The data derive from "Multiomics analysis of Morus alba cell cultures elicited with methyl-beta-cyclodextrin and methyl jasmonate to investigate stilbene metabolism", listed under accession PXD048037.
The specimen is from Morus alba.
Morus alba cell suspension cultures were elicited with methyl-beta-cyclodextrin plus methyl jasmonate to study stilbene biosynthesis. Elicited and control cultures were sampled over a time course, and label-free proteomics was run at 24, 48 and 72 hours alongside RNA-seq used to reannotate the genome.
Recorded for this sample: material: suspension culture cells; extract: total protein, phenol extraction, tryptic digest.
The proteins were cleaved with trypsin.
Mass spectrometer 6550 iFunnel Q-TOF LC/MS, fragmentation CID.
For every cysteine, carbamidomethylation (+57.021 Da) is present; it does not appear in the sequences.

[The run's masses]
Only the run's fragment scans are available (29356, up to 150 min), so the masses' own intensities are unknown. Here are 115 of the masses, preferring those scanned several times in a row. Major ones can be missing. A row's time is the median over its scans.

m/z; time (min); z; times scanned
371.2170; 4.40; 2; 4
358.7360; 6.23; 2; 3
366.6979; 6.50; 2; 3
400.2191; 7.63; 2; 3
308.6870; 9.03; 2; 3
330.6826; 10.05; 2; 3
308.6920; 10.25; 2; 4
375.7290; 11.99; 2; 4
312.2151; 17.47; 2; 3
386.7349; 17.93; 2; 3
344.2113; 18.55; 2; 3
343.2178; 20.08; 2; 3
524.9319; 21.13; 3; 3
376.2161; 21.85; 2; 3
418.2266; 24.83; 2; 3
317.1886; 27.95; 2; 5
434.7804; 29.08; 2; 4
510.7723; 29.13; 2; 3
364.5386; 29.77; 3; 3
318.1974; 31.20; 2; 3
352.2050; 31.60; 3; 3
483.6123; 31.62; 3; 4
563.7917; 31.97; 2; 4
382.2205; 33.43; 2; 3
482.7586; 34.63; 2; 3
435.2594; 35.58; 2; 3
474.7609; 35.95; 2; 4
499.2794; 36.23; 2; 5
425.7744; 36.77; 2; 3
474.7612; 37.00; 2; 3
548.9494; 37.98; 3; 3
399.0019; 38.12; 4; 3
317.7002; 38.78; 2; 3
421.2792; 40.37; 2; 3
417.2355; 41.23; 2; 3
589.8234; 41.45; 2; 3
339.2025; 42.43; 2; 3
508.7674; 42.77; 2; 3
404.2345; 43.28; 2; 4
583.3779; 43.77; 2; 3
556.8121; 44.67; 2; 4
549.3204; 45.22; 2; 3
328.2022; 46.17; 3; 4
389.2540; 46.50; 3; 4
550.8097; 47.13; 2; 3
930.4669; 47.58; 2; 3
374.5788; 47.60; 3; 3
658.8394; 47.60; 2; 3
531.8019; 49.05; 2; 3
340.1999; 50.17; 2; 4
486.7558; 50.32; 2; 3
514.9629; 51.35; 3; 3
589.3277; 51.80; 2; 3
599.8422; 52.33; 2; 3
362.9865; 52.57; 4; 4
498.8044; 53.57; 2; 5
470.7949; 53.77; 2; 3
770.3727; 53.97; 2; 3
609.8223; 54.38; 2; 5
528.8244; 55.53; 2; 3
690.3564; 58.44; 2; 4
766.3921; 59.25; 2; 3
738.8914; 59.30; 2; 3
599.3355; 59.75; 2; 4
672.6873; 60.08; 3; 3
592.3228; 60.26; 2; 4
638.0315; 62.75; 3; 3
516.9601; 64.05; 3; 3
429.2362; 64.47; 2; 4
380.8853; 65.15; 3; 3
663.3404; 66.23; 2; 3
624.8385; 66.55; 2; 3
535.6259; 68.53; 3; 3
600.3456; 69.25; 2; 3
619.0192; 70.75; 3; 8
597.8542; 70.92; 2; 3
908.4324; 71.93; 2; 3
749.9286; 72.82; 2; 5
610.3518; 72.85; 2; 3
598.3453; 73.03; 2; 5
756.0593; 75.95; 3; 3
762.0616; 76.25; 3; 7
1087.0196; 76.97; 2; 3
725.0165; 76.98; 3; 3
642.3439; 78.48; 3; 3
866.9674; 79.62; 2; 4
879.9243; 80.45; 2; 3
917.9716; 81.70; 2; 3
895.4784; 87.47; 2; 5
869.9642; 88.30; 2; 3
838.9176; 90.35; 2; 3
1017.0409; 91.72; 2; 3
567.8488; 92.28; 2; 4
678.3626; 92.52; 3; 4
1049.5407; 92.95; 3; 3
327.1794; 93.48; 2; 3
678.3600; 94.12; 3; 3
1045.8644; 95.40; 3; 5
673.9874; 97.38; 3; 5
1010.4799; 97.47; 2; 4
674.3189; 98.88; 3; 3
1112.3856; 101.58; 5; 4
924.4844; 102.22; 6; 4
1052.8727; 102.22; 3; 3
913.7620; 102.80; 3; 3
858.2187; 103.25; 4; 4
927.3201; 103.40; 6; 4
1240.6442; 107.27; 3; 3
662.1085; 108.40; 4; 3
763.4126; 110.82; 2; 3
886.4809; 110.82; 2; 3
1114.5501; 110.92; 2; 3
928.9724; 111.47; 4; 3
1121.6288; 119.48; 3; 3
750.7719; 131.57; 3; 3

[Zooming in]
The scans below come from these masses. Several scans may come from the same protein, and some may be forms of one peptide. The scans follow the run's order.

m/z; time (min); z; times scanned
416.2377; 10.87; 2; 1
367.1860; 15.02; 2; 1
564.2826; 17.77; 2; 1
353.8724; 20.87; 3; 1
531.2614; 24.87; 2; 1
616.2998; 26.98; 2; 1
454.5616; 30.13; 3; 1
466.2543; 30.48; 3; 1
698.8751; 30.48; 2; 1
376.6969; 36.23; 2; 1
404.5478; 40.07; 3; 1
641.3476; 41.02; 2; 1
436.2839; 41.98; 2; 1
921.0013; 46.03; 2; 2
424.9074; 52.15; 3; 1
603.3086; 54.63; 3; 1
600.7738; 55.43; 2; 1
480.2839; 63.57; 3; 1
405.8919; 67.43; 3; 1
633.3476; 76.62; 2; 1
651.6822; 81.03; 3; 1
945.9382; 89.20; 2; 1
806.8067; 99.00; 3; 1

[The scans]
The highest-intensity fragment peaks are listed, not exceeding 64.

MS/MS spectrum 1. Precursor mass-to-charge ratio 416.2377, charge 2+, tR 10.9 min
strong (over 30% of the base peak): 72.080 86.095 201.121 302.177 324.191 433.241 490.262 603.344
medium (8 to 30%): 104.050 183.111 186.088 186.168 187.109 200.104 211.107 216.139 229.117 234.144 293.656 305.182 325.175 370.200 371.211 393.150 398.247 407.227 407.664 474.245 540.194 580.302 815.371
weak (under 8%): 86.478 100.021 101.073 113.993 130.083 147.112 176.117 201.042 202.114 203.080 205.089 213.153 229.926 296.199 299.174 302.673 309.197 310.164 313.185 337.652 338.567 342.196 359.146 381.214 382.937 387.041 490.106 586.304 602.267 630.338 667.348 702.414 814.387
Candidate sequences:
#1 EVLGQASK - strong, 90%
What each peak is:
86.095 imm(L/I)
490.262 y5
603.344 y6
324.191 b3-H2O
72.080 imm(V)
302.177 y6²⁺
201.121 a2
433.241 y4
211.107 b2-H2O
305.182 y3
407.227 precursor-H2O²⁺
186.088 int. GQ
229.117 b2
234.144 y2
200.104 int. QA
580.302 b6-H2O
667.348 b7-H2O
381.214 b4-H2O
147.112 y1
702.414 y7

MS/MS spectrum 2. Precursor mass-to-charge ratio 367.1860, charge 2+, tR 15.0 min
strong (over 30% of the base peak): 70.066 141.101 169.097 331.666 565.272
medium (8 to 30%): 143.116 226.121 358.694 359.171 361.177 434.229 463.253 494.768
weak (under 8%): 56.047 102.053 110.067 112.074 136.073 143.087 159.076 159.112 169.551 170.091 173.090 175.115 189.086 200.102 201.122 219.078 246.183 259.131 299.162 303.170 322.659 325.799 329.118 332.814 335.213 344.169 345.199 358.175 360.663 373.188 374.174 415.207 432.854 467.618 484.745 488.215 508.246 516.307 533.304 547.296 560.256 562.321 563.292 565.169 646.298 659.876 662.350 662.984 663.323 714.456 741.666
Candidate sequences:
#1 APGFGER - strong, 90%
What each peak is:
331.666 y6²⁺
565.272 y5
70.066 imm(P)
141.101 a2
169.097 b2
361.177 y3
359.171 int. PGFG
226.121 b3
373.188 b4
322.659 y6-H2O²⁺
508.246 y4
488.215 int. PGFGE
358.175 precursor-H2O²⁺

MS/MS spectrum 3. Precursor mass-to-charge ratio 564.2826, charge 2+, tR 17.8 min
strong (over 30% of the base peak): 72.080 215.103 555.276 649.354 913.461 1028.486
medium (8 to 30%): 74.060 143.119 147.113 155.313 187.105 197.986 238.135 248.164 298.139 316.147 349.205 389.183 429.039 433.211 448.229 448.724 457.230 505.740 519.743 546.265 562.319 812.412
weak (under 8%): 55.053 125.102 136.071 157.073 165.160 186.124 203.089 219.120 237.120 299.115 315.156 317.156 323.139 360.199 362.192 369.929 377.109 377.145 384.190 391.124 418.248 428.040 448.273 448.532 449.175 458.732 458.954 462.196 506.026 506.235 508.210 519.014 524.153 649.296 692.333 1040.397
Candidate sequences:
#1 VDTYSNVTTK - very strong, 99%
What each peak is:
72.080 imm(V)
215.103 b2
555.276 precursor-H2O²⁺
649.354 y6
913.461 y8
1028.486 y9
448.229 y8-H2O²⁺
316.147 b3
448.724 y8-NH3²⁺
457.230 y8²⁺
812.412 y7
187.105 a2
298.139 b3-H2O
248.164 y2
505.740 y9-H2O²⁺
147.113 y1
74.060 imm(T)
562.319 y5
349.205 y3
506.235 y9-NH3²⁺
448.273 y4

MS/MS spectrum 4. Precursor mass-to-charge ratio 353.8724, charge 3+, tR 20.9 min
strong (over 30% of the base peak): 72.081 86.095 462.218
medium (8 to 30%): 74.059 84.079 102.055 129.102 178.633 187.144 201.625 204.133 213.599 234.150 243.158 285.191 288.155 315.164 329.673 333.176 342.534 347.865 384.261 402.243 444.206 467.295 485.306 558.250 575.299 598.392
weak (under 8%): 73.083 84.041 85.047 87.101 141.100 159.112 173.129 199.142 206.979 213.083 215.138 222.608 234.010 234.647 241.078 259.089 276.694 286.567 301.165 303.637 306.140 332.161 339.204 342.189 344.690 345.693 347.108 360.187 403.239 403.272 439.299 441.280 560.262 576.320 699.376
Candidate sequences:
#1 KGVVTLEEGK - very strong, 99%
What each peak is:
86.095 imm(L/I)
462.218 y4
72.081 imm(V)
467.295 b5-H2O
384.261 b4
74.059 y1²⁺
485.306 b5
347.865 precursor-H2O³⁺
444.206 y4-H2O
129.102 y1-H2O
243.158 b5²⁺
288.155 y5²⁺
285.191 b3
575.299 y5
234.150 b5-H2O²⁺
333.176 y3
102.055 imm(E)
598.392 b6
204.133 y2
329.673 y6-H2O²⁺
315.164 y3-H2O
187.144 int. TL-CO
222.608 y4-H2O²⁺
199.142 int. VV
215.138 int. TL
73.083 imm(V) isotope
234.647 b5-NH3²⁺

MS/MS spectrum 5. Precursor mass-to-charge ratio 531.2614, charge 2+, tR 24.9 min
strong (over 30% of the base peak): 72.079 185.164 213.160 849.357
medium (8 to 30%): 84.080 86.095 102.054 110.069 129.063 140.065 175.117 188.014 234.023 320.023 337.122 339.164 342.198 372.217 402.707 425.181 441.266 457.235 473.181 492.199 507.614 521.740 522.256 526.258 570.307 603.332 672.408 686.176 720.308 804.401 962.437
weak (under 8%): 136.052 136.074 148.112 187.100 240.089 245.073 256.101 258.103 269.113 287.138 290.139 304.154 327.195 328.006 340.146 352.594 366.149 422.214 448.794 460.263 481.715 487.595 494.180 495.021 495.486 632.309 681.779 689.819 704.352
Candidate sequences:
#1 VIEDLDSDR - very strong, 99%
What each peak is:
849.357 y7
213.160 b2
185.164 a2
72.079 imm(V)
522.256 precursor-H2O²⁺
86.095 imm(L/I)
720.308 y6
175.117 y1
492.199 y4
102.054 imm(E)
570.307 b5
342.198 b3
425.181 y7²⁺
473.181 int. EDLD
457.235 b4
962.437 y8
481.715 y8²⁺
290.139 y2
245.073 int. ED

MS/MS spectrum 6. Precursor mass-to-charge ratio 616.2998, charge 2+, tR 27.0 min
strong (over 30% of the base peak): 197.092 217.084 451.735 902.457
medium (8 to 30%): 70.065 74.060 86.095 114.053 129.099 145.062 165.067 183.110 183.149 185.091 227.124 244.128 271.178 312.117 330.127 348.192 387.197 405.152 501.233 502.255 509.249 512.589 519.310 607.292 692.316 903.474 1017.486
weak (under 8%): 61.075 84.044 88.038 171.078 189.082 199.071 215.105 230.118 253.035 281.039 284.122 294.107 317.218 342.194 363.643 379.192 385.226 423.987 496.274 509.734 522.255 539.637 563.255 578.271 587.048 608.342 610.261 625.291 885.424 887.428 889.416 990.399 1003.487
Candidate sequences:
#1 [+42.0106]-ATDPINTESNK - strong, 90%
What each peak is:
451.735 y8²⁺
902.457 y8
197.092 b2-H2O
217.084 int. TD
330.127 b3
70.065 imm(P)
607.292 precursor-H2O²⁺
509.249 y9²⁺
312.117 b3-H2O
692.316 y6
114.053 b1
86.095 imm(L/I)
1017.486 y9
74.060 imm(T)
244.128 y2-NH3
348.192 y3
578.271 y5
199.071 int. TD-H2O
88.038 imm(D)
84.044 imm(E-H2O)
885.424 y8-NH3
522.255 b5-H2O
215.105 b2

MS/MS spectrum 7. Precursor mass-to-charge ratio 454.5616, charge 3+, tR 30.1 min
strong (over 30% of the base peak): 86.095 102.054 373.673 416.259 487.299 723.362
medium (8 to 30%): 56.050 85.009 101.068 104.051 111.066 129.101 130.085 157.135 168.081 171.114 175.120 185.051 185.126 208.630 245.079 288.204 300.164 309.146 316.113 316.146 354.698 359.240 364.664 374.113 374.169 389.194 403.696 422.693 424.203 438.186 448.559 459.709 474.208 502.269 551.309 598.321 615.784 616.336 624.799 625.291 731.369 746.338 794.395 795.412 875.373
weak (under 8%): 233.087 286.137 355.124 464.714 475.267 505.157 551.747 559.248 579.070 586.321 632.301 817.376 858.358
Candidate sequences:
#1 LKEMEDEAGALR - very strong, 99%
What each peak is:
416.259 y4
86.095 imm(L/I)
102.054 imm(E)
487.299 y5
373.673 b6²⁺
875.373 b7
288.204 y2
731.369 y7
598.321 y6-H2O
359.240 y3
746.338 b6
300.164 y6-NH3²⁺
364.664 b6-H2O²⁺
615.784 y11-H2O²⁺
374.169 y10³⁺
175.120 y1
502.269 b4
624.799 y11²⁺
208.630 y4²⁺
448.559 precursor-H2O³⁺
104.051 imm(M)
616.336 y6
316.113 int. DEA
551.747 y10-H2O²⁺
505.157 int. EMED
464.714 b8-H2O²⁺
858.358 b7-NH3

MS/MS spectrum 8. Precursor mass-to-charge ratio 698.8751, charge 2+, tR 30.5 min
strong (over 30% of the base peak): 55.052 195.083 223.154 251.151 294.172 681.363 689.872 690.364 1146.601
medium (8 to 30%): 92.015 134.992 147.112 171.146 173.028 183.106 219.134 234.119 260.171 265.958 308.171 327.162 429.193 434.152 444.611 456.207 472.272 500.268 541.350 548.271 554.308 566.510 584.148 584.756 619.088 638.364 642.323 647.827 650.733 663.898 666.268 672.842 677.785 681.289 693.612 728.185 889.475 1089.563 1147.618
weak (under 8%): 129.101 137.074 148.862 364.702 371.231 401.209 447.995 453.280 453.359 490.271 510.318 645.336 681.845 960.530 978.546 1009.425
Candidate sequences:
#1 LHGTVELVESGQK - very strong, 99%
What each peak is:
689.872 precursor-H2O²⁺
251.151 b2
223.154 a2
1146.601 y11
690.364 precursor-NH3²⁺
642.323 y12²⁺
548.271 y5
308.171 b3
889.475 y8
147.112 y1
1089.563 y10
490.271 b5-H2O
129.101 y1-H2O
960.530 b9-H2O
401.209 y4-H2O

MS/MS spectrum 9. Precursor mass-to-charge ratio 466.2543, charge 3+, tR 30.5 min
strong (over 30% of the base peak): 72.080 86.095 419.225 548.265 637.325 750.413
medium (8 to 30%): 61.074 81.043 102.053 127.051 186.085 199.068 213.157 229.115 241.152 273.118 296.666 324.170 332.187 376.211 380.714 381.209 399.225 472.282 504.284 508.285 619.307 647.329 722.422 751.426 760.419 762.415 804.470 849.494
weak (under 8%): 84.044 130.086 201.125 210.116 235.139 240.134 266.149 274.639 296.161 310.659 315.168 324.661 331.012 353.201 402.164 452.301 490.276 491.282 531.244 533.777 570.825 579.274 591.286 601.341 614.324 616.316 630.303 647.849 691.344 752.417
Candidate sequences:
#1 LHGTVELVESGQK - very strong, 99%
What each peak is:
86.095 imm(L/I)
72.080 imm(V)
637.325 b6
548.265 y5
750.413 b7
419.225 y4
647.329 y6
324.170 y6²⁺
760.419 y7
508.285 b5
380.714 y7²⁺
186.085 int. GQ
332.187 y3
849.494 b8
722.422 a7
273.118 int. SGQ
201.125 int. TV
402.164 int. ESGQ
210.116 y4²⁺
630.303 y6-NH3
315.168 y3-NH3
490.276 b5-H2O
274.639 y5²⁺
531.244 y5-NH3
84.044 imm(E-H2O)
130.086 y1-NH3

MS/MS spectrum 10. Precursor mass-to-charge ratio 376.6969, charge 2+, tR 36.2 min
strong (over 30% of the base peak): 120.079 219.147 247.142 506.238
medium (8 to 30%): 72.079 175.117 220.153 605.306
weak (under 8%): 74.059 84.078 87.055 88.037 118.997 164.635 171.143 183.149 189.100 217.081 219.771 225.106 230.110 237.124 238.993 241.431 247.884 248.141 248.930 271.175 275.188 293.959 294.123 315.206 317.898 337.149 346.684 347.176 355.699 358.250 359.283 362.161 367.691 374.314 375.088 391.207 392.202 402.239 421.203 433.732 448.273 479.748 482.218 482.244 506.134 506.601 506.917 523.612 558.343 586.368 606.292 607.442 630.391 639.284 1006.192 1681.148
Candidate sequences: none found

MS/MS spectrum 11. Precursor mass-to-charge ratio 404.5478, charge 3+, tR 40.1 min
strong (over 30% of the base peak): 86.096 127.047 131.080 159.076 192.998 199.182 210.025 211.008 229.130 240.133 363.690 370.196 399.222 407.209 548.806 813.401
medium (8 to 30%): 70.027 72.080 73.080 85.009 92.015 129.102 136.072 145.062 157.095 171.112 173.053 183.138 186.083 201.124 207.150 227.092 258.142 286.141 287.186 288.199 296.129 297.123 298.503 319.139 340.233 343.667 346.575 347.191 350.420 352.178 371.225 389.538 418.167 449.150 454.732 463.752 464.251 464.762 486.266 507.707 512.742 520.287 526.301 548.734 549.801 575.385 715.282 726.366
Candidate sequences:
#1 N[+0.9840]GLISAEELHK - very strong, 98%
What each peak is:
86.096 imm(L/I)
407.209 y7²⁺
548.806 y10²⁺
399.222 b4
363.690 y6²⁺
813.401 y7
129.102 y1-H2O
145.062 a2
464.251 y8²⁺ isotope
258.142 a3
463.752 y8²⁺
286.141 b3
371.225 a4
726.366 y6
173.053 b2
520.287 y9²⁺
526.301 y4

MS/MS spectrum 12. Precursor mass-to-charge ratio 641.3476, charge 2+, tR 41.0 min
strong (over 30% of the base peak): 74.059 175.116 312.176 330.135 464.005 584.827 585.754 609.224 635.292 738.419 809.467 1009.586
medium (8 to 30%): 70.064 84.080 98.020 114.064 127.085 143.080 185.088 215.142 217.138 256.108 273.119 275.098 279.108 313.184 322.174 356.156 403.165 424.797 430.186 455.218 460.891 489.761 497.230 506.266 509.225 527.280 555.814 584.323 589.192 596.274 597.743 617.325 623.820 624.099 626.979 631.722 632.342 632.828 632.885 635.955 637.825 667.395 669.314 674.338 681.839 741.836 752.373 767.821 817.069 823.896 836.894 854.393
Candidate sequences:
#1 NGTTVAAELIHR - very strong, 99%
What each peak is:
809.467 y7
175.116 y1
312.176 y2
74.059 imm(T)
1009.586 y9
738.419 y6
632.342 precursor-H2O²⁺
632.828 precursor-NH3²⁺
455.218 b5-H2O
356.156 b4-H2O
584.323 y11²⁺
667.395 y5
273.119 b3
555.814 y10²⁺

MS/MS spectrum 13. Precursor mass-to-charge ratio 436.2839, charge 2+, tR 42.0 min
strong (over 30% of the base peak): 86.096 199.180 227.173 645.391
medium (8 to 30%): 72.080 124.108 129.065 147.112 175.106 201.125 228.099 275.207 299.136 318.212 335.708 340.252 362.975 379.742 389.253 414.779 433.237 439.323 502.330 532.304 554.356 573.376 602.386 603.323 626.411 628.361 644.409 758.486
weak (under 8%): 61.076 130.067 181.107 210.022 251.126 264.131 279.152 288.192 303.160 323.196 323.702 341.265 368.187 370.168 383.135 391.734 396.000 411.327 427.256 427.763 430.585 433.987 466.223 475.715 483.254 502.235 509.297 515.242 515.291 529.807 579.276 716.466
Candidate sequences:
#1 LLLVDK[+43.0058]K - strong, 85%
#2 LLLVDKK[+43.0058] - very weak, 5%
Positional isomers that this scan does not fully resolve.
What each peak is, taking the likeliest candidate:
645.391 y5
86.096 imm(L/I)
199.180 a2
227.173 b2
532.304 y4
628.361 y5-NH3
318.212 y2
72.080 imm(V)
433.237 y3
554.356 b5
147.112 y1
340.252 b3
439.323 b4
379.742 y6²⁺
758.486 y6
411.327 a4
427.763 precursor-NH3²⁺
515.291 y4-NH3
323.196 y5²⁺

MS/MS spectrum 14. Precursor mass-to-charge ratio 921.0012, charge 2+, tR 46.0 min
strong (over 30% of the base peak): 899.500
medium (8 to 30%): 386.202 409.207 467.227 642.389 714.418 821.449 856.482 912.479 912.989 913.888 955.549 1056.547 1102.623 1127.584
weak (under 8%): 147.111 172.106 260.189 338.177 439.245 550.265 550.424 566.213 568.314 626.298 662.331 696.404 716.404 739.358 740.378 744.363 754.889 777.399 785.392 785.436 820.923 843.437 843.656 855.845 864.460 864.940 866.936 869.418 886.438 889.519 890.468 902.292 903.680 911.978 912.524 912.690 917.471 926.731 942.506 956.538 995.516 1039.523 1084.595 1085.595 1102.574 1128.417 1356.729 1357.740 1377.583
Candidate sequences: unidentified

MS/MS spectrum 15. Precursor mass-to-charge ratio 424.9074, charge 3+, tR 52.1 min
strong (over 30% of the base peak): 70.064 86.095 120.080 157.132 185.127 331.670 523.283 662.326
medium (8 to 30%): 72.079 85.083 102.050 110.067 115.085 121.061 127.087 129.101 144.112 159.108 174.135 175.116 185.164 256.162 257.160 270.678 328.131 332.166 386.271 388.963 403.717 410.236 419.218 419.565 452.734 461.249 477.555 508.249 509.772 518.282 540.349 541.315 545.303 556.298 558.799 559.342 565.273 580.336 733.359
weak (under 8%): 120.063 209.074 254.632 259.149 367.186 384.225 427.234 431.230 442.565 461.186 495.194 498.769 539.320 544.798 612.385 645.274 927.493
Relative to scan 2, this peptide measures about 539.34 Da heavier. Recurring here: scan 2's y4, y5 and y6²⁺.
Candidate sequences:
#1 IAALK[+43.0058]APGFGER - strong, 90%
What each peak is:
86.095 imm(L/I)
70.064 imm(P)
185.127 b2
331.670 y6²⁺
157.132 a2
662.326 y6
120.080 imm(F)
270.678 b5²⁺
565.273 y5
733.359 y7
256.162 b3
452.734 y8²⁺
175.116 y1
508.249 y4
540.349 b5
254.632 y4²⁺
367.186 y7²⁺
544.798 y10²⁺

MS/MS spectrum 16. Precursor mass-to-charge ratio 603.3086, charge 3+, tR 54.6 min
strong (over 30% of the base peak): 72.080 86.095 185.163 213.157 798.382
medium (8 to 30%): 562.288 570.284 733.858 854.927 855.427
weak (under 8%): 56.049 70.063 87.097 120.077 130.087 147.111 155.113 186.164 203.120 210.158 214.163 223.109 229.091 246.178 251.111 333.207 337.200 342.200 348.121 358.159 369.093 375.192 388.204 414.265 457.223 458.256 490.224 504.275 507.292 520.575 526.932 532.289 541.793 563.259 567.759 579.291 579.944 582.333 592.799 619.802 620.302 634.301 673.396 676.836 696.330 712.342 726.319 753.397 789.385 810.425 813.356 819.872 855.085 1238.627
Relative to scan 5, this peptide measures about 746.40 Da heavier. The peaks in common include that scan's b2, b3 and b4. Moved by the same mass, divided by the ion's charge: scan 5's y7²⁺ to 798.382 (y14²⁺ here), y8²⁺ to 854.927 (y15²⁺ here).
Candidate sequences:
#1 VIEDLDSDRDGFISVK - very strong, 99%
What each peak is:
185.163 a2
798.382 y14²⁺
86.095 imm(L/I)
72.080 imm(V)
213.157 b2
733.858 y13²⁺
854.927 y15²⁺
562.288 y10²⁺
570.284 y15³⁺
147.111 y1
789.385 y14-H2O²⁺
214.163 b2 isotope
246.178 y2
620.302 y11²⁺ isotope
342.200 b3
120.077 imm(F)
619.802 y11²⁺
457.223 b4
358.159 int. IED
130.087 y1-NH3
333.207 y3

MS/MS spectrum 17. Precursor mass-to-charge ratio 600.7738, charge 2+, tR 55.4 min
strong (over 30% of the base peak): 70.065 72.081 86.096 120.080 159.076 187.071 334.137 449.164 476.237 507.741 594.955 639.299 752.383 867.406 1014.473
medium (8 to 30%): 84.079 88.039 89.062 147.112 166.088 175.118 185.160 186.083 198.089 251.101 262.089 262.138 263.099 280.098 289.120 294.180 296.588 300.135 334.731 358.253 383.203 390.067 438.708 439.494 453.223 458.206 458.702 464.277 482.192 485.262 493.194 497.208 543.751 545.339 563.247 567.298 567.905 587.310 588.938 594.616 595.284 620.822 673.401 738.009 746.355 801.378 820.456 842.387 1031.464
Candidate sequences:
#1 DAFDLYDVDK - very strong, 99%
What each peak is:
120.080 imm(F)
187.071 b2
867.406 y7
752.383 y6
1014.473 y8
507.741 y8²⁺
159.076 a2
86.096 imm(L/I)
449.164 b4
639.299 y5
334.137 b3
72.081 imm(V)
476.237 y4
263.099 int. FD
262.138 y2
84.079 imm(K-NH3)
88.039 a1
147.112 y1
493.194 int. YDVD

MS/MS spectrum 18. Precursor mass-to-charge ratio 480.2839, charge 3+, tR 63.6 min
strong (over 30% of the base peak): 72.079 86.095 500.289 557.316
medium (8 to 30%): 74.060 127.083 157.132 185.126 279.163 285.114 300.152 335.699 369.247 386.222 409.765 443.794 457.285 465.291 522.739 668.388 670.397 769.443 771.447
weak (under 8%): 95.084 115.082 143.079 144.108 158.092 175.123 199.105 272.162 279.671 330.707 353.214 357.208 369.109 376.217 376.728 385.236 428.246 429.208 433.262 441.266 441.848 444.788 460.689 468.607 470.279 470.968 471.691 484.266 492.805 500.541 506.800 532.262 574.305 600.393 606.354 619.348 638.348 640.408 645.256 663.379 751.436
Candidate sequences:
#1 LADLVGVTLGPK[+43.0058]GR - strong, 90%
What each peak is:
86.095 imm(L/I)
72.079 imm(V)
557.316 y5
500.289 y4
74.060 imm(T)
185.126 b2
668.388 b7
771.447 y7
769.443 b8
386.222 y7²⁺
369.247 int. LVGV
279.163 y5²⁺
300.152 b3
670.397 y6
157.132 a2
335.699 y6²⁺
272.162 a3
158.092 y1-NH3
663.379 y13²⁺
751.436 b8-H2O
357.208 int. VGVT
619.348 y12-NH3²⁺

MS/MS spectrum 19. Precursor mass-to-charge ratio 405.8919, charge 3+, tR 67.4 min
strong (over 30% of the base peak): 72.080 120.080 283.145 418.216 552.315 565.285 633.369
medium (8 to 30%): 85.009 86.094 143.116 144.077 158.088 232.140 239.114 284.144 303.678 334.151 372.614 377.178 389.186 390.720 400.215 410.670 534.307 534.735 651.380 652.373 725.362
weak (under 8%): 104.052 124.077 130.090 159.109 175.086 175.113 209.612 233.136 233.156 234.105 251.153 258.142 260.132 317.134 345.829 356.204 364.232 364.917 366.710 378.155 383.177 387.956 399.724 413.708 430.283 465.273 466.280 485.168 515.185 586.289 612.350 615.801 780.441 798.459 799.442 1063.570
Candidate sequences:
#1 THLLSVFWGR - very strong, 98%
What each peak is:
120.080 imm(F)
418.216 y3
72.080 imm(V)
552.315 b5
565.285 y4
283.145 y4²⁺
633.369 b6-H2O
239.114 b2
651.380 b6
400.215 precursor-NH3³⁺
232.140 y2
534.307 b5-H2O
158.088 y1-NH3
86.094 imm(L/I)
334.151 int. FW
390.720 b7-H2O²⁺
798.459 b7
364.232 int. HLL
780.441 b7-H2O
465.273 b4
399.724 b7²⁺
209.612 y3²⁺

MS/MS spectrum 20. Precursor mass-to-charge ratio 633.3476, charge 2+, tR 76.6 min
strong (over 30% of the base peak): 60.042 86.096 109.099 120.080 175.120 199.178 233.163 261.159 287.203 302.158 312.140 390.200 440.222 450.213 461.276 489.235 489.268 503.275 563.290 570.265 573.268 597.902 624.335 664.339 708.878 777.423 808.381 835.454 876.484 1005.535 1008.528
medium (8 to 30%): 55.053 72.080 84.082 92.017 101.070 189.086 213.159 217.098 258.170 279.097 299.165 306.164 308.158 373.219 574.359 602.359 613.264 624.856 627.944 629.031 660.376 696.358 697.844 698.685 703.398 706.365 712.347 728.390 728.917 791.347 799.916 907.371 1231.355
Candidate sequences:
#1 FLEVLTISGMR - very strong, 99%
What each peak is:
261.159 b2
233.163 a2
1005.535 y9
120.080 imm(F)
86.096 imm(L/I)
664.339 y6
390.200 b3
777.423 y7
489.268 b4
450.213 y4
624.335 precursor-H2O²⁺
876.484 y8
503.275 y9²⁺
175.120 y1
563.290 y5
461.276 a4
703.398 b6
72.080 imm(V)
306.164 y2
574.359 a5
602.359 b5
213.159 int. VL

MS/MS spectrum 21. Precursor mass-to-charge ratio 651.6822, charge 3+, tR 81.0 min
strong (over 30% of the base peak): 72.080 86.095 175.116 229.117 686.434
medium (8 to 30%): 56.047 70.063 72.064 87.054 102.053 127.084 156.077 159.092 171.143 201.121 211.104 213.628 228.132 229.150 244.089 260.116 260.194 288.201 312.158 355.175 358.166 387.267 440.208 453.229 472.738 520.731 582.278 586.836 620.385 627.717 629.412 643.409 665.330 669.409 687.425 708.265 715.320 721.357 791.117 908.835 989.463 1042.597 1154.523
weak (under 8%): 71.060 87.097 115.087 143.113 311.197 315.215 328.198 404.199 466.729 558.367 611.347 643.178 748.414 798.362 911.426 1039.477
Candidate sequences:
#1 EVELEDPVENIGAK[+43.0058]LVR - strong, 90%
What each peak is:
86.095 imm(L/I)
72.080 imm(V)
686.434 y6
175.116 y1
229.117 b2
87.054 imm(N)
70.063 imm(P)
1154.523 b10
201.121 a2
453.229 b4-H2O
715.320 b6
669.409 y6-NH3
228.132 int. NI
629.412 y5
582.278 b5-H2O
387.267 y3
358.166 b3
211.104 b2-H2O
1042.597 y9
87.097 imm(L/I) isotope
611.347 y11-NH3²⁺
911.426 b8
558.367 y4

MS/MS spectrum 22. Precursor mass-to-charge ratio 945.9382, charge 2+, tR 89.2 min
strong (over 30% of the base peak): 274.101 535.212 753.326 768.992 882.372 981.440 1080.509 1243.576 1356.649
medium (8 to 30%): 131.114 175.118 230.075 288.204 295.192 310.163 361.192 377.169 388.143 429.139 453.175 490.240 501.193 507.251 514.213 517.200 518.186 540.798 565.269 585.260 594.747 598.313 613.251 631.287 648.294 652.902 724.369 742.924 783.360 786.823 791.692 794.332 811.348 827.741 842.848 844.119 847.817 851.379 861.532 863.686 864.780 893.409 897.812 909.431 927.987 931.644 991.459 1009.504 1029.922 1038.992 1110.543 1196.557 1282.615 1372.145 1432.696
Candidate sequences:
#1 SADNFLYVVEGMQFDR - very strong, 99%
What each peak is:
753.326 y6
1080.509 y9
882.372 y7
1243.576 y10
981.440 y8
535.212 b5
1356.649 y11
274.101 b3
648.294 b6
811.348 b7
1009.504 b9
388.143 b4
517.200 b5-H2O
565.269 y4
794.332 b7-NH3
175.118 y1
230.075 int. DN
783.360 a7
518.186 b5-NH3

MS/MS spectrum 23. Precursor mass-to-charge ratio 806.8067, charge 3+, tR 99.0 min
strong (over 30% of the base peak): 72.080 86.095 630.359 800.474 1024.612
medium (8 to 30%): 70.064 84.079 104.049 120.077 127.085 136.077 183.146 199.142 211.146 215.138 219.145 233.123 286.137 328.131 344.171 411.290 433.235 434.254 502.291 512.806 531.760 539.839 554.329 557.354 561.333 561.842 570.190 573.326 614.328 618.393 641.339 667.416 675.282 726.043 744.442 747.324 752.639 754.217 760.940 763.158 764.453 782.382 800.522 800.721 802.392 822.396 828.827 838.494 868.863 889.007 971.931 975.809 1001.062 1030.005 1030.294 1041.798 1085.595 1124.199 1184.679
Candidate sequences:
#1 VVVLNTK[+43.0058]NLPLVGEVGLGADLVR - moderate, 80%
What each peak is:
86.095 imm(L/I)
800.474 y8
72.080 imm(V)
630.359 y6
1024.612 b9
561.333 b10²⁺
573.326 y5
286.137 int. VGE
1085.595 y11
70.064 imm(P)
512.806 b9²⁺
199.142 b2
502.291 y4
667.416 b12²⁺
838.494 b16²⁺
1184.679 y12
411.290 b4

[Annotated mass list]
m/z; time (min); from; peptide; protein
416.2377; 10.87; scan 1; EVLGQASK; RuBisCO large subunit-binding protein subunit beta (W9QWD3)
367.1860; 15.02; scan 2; APGFGER; RuBisCO large subunit-binding protein subunit beta (W9QWD3)
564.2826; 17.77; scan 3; VDTYSNVTTK; Mitochondrial outer membrane protein porin 4 (W9T279)
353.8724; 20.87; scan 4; KGVVTLEEGK; RuBisCO large subunit-binding protein subunit beta (W9QWD3)
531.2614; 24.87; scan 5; VIEDLDSDR; Putative calcium-binding protein CML27 (W9R519)
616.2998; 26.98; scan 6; [+42.0106]-ATDPINTESNK; Putative calcium-binding protein CML27 (W9R519)
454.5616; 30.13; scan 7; LKEMEDEAGALR; Polyadenylate-binding protein 2 (W9S1J9)
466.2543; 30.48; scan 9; LHGTVELVESGQK; DUF642 domain-containing protein (W9S6P4)
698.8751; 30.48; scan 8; LHGTVELVESGQK; DUF642 domain-containing protein (W9S6P4)
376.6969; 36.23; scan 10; unknown; -
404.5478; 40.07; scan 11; N[+0.9840]GLISAEELHK; Putative calcium-binding protein CML27 (W9R519)
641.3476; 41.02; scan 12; NGTTVAAELIHR; Mitochondrial outer membrane protein porin 4 (W9T279)
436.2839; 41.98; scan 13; LLLVDK[+43.0058]K (site uncertain); RuBisCO large subunit-binding protein subunit beta (W9QWD3)
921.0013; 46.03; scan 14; unknown; -
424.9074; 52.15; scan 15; IAALK[+43.0058]APGFGER; RuBisCO large subunit-binding protein subunit beta (W9QWD3)
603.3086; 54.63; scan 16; VIEDLDSDRDGFISVK; Putative calcium-binding protein CML27 (W9R519)
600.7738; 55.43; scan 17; DAFDLYDVDK; Putative calcium-binding protein CML27 (W9R519)
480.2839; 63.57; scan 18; LADLVGVTLGPK[+43.0058]GR; RuBisCO large subunit-binding protein subunit beta (W9QWD3)
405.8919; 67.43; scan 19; THLLSVFWGR; peptide-methionine (S)-S-oxide reductase (W9RJD5)
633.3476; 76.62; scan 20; FLEVLTISGMR; Putative LRR receptor-like serine/threonine-protein kinase (W9RUF7)
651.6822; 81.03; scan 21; EVELEDPVENIGAK[+43.0058]LVR; RuBisCO large subunit-binding protein subunit beta (W9QWD3)
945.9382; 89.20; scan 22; SADNFLYVVEGMQFDR; a variant or close relative of RuBisCO large subunit-binding protein subunit beta (W9QWD3)
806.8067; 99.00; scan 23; VVVLNTK[+43.0058]NLPLVGEVGLGADLVR (uncertain); 11S seed storage protein (W9SME0), if the peptide is right

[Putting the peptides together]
- Scans 1, 2, 4, 13, 15, 18, 21 and 22: 8 peptides of RuBisCO large subunit-binding protein subunit beta (L484_002945, W9QWD3, Morus notabilis) or of its close relatives.
- Scans 3 and 12: 2 peptides of Mitochondrial outer membrane protein porin 4 (L484_001184, W9T279, Morus notabilis). These scans cover residues 143-152 and 266-277 of its 348 residues.
- Scans 5, 6, 11, 16 and 17: 5 peptides of Putative calcium-binding protein CML27 (L484_017382, W9R519, Morus notabilis). These scans cover residues 2-12, 64-79 and 99-119 of its 170 residues.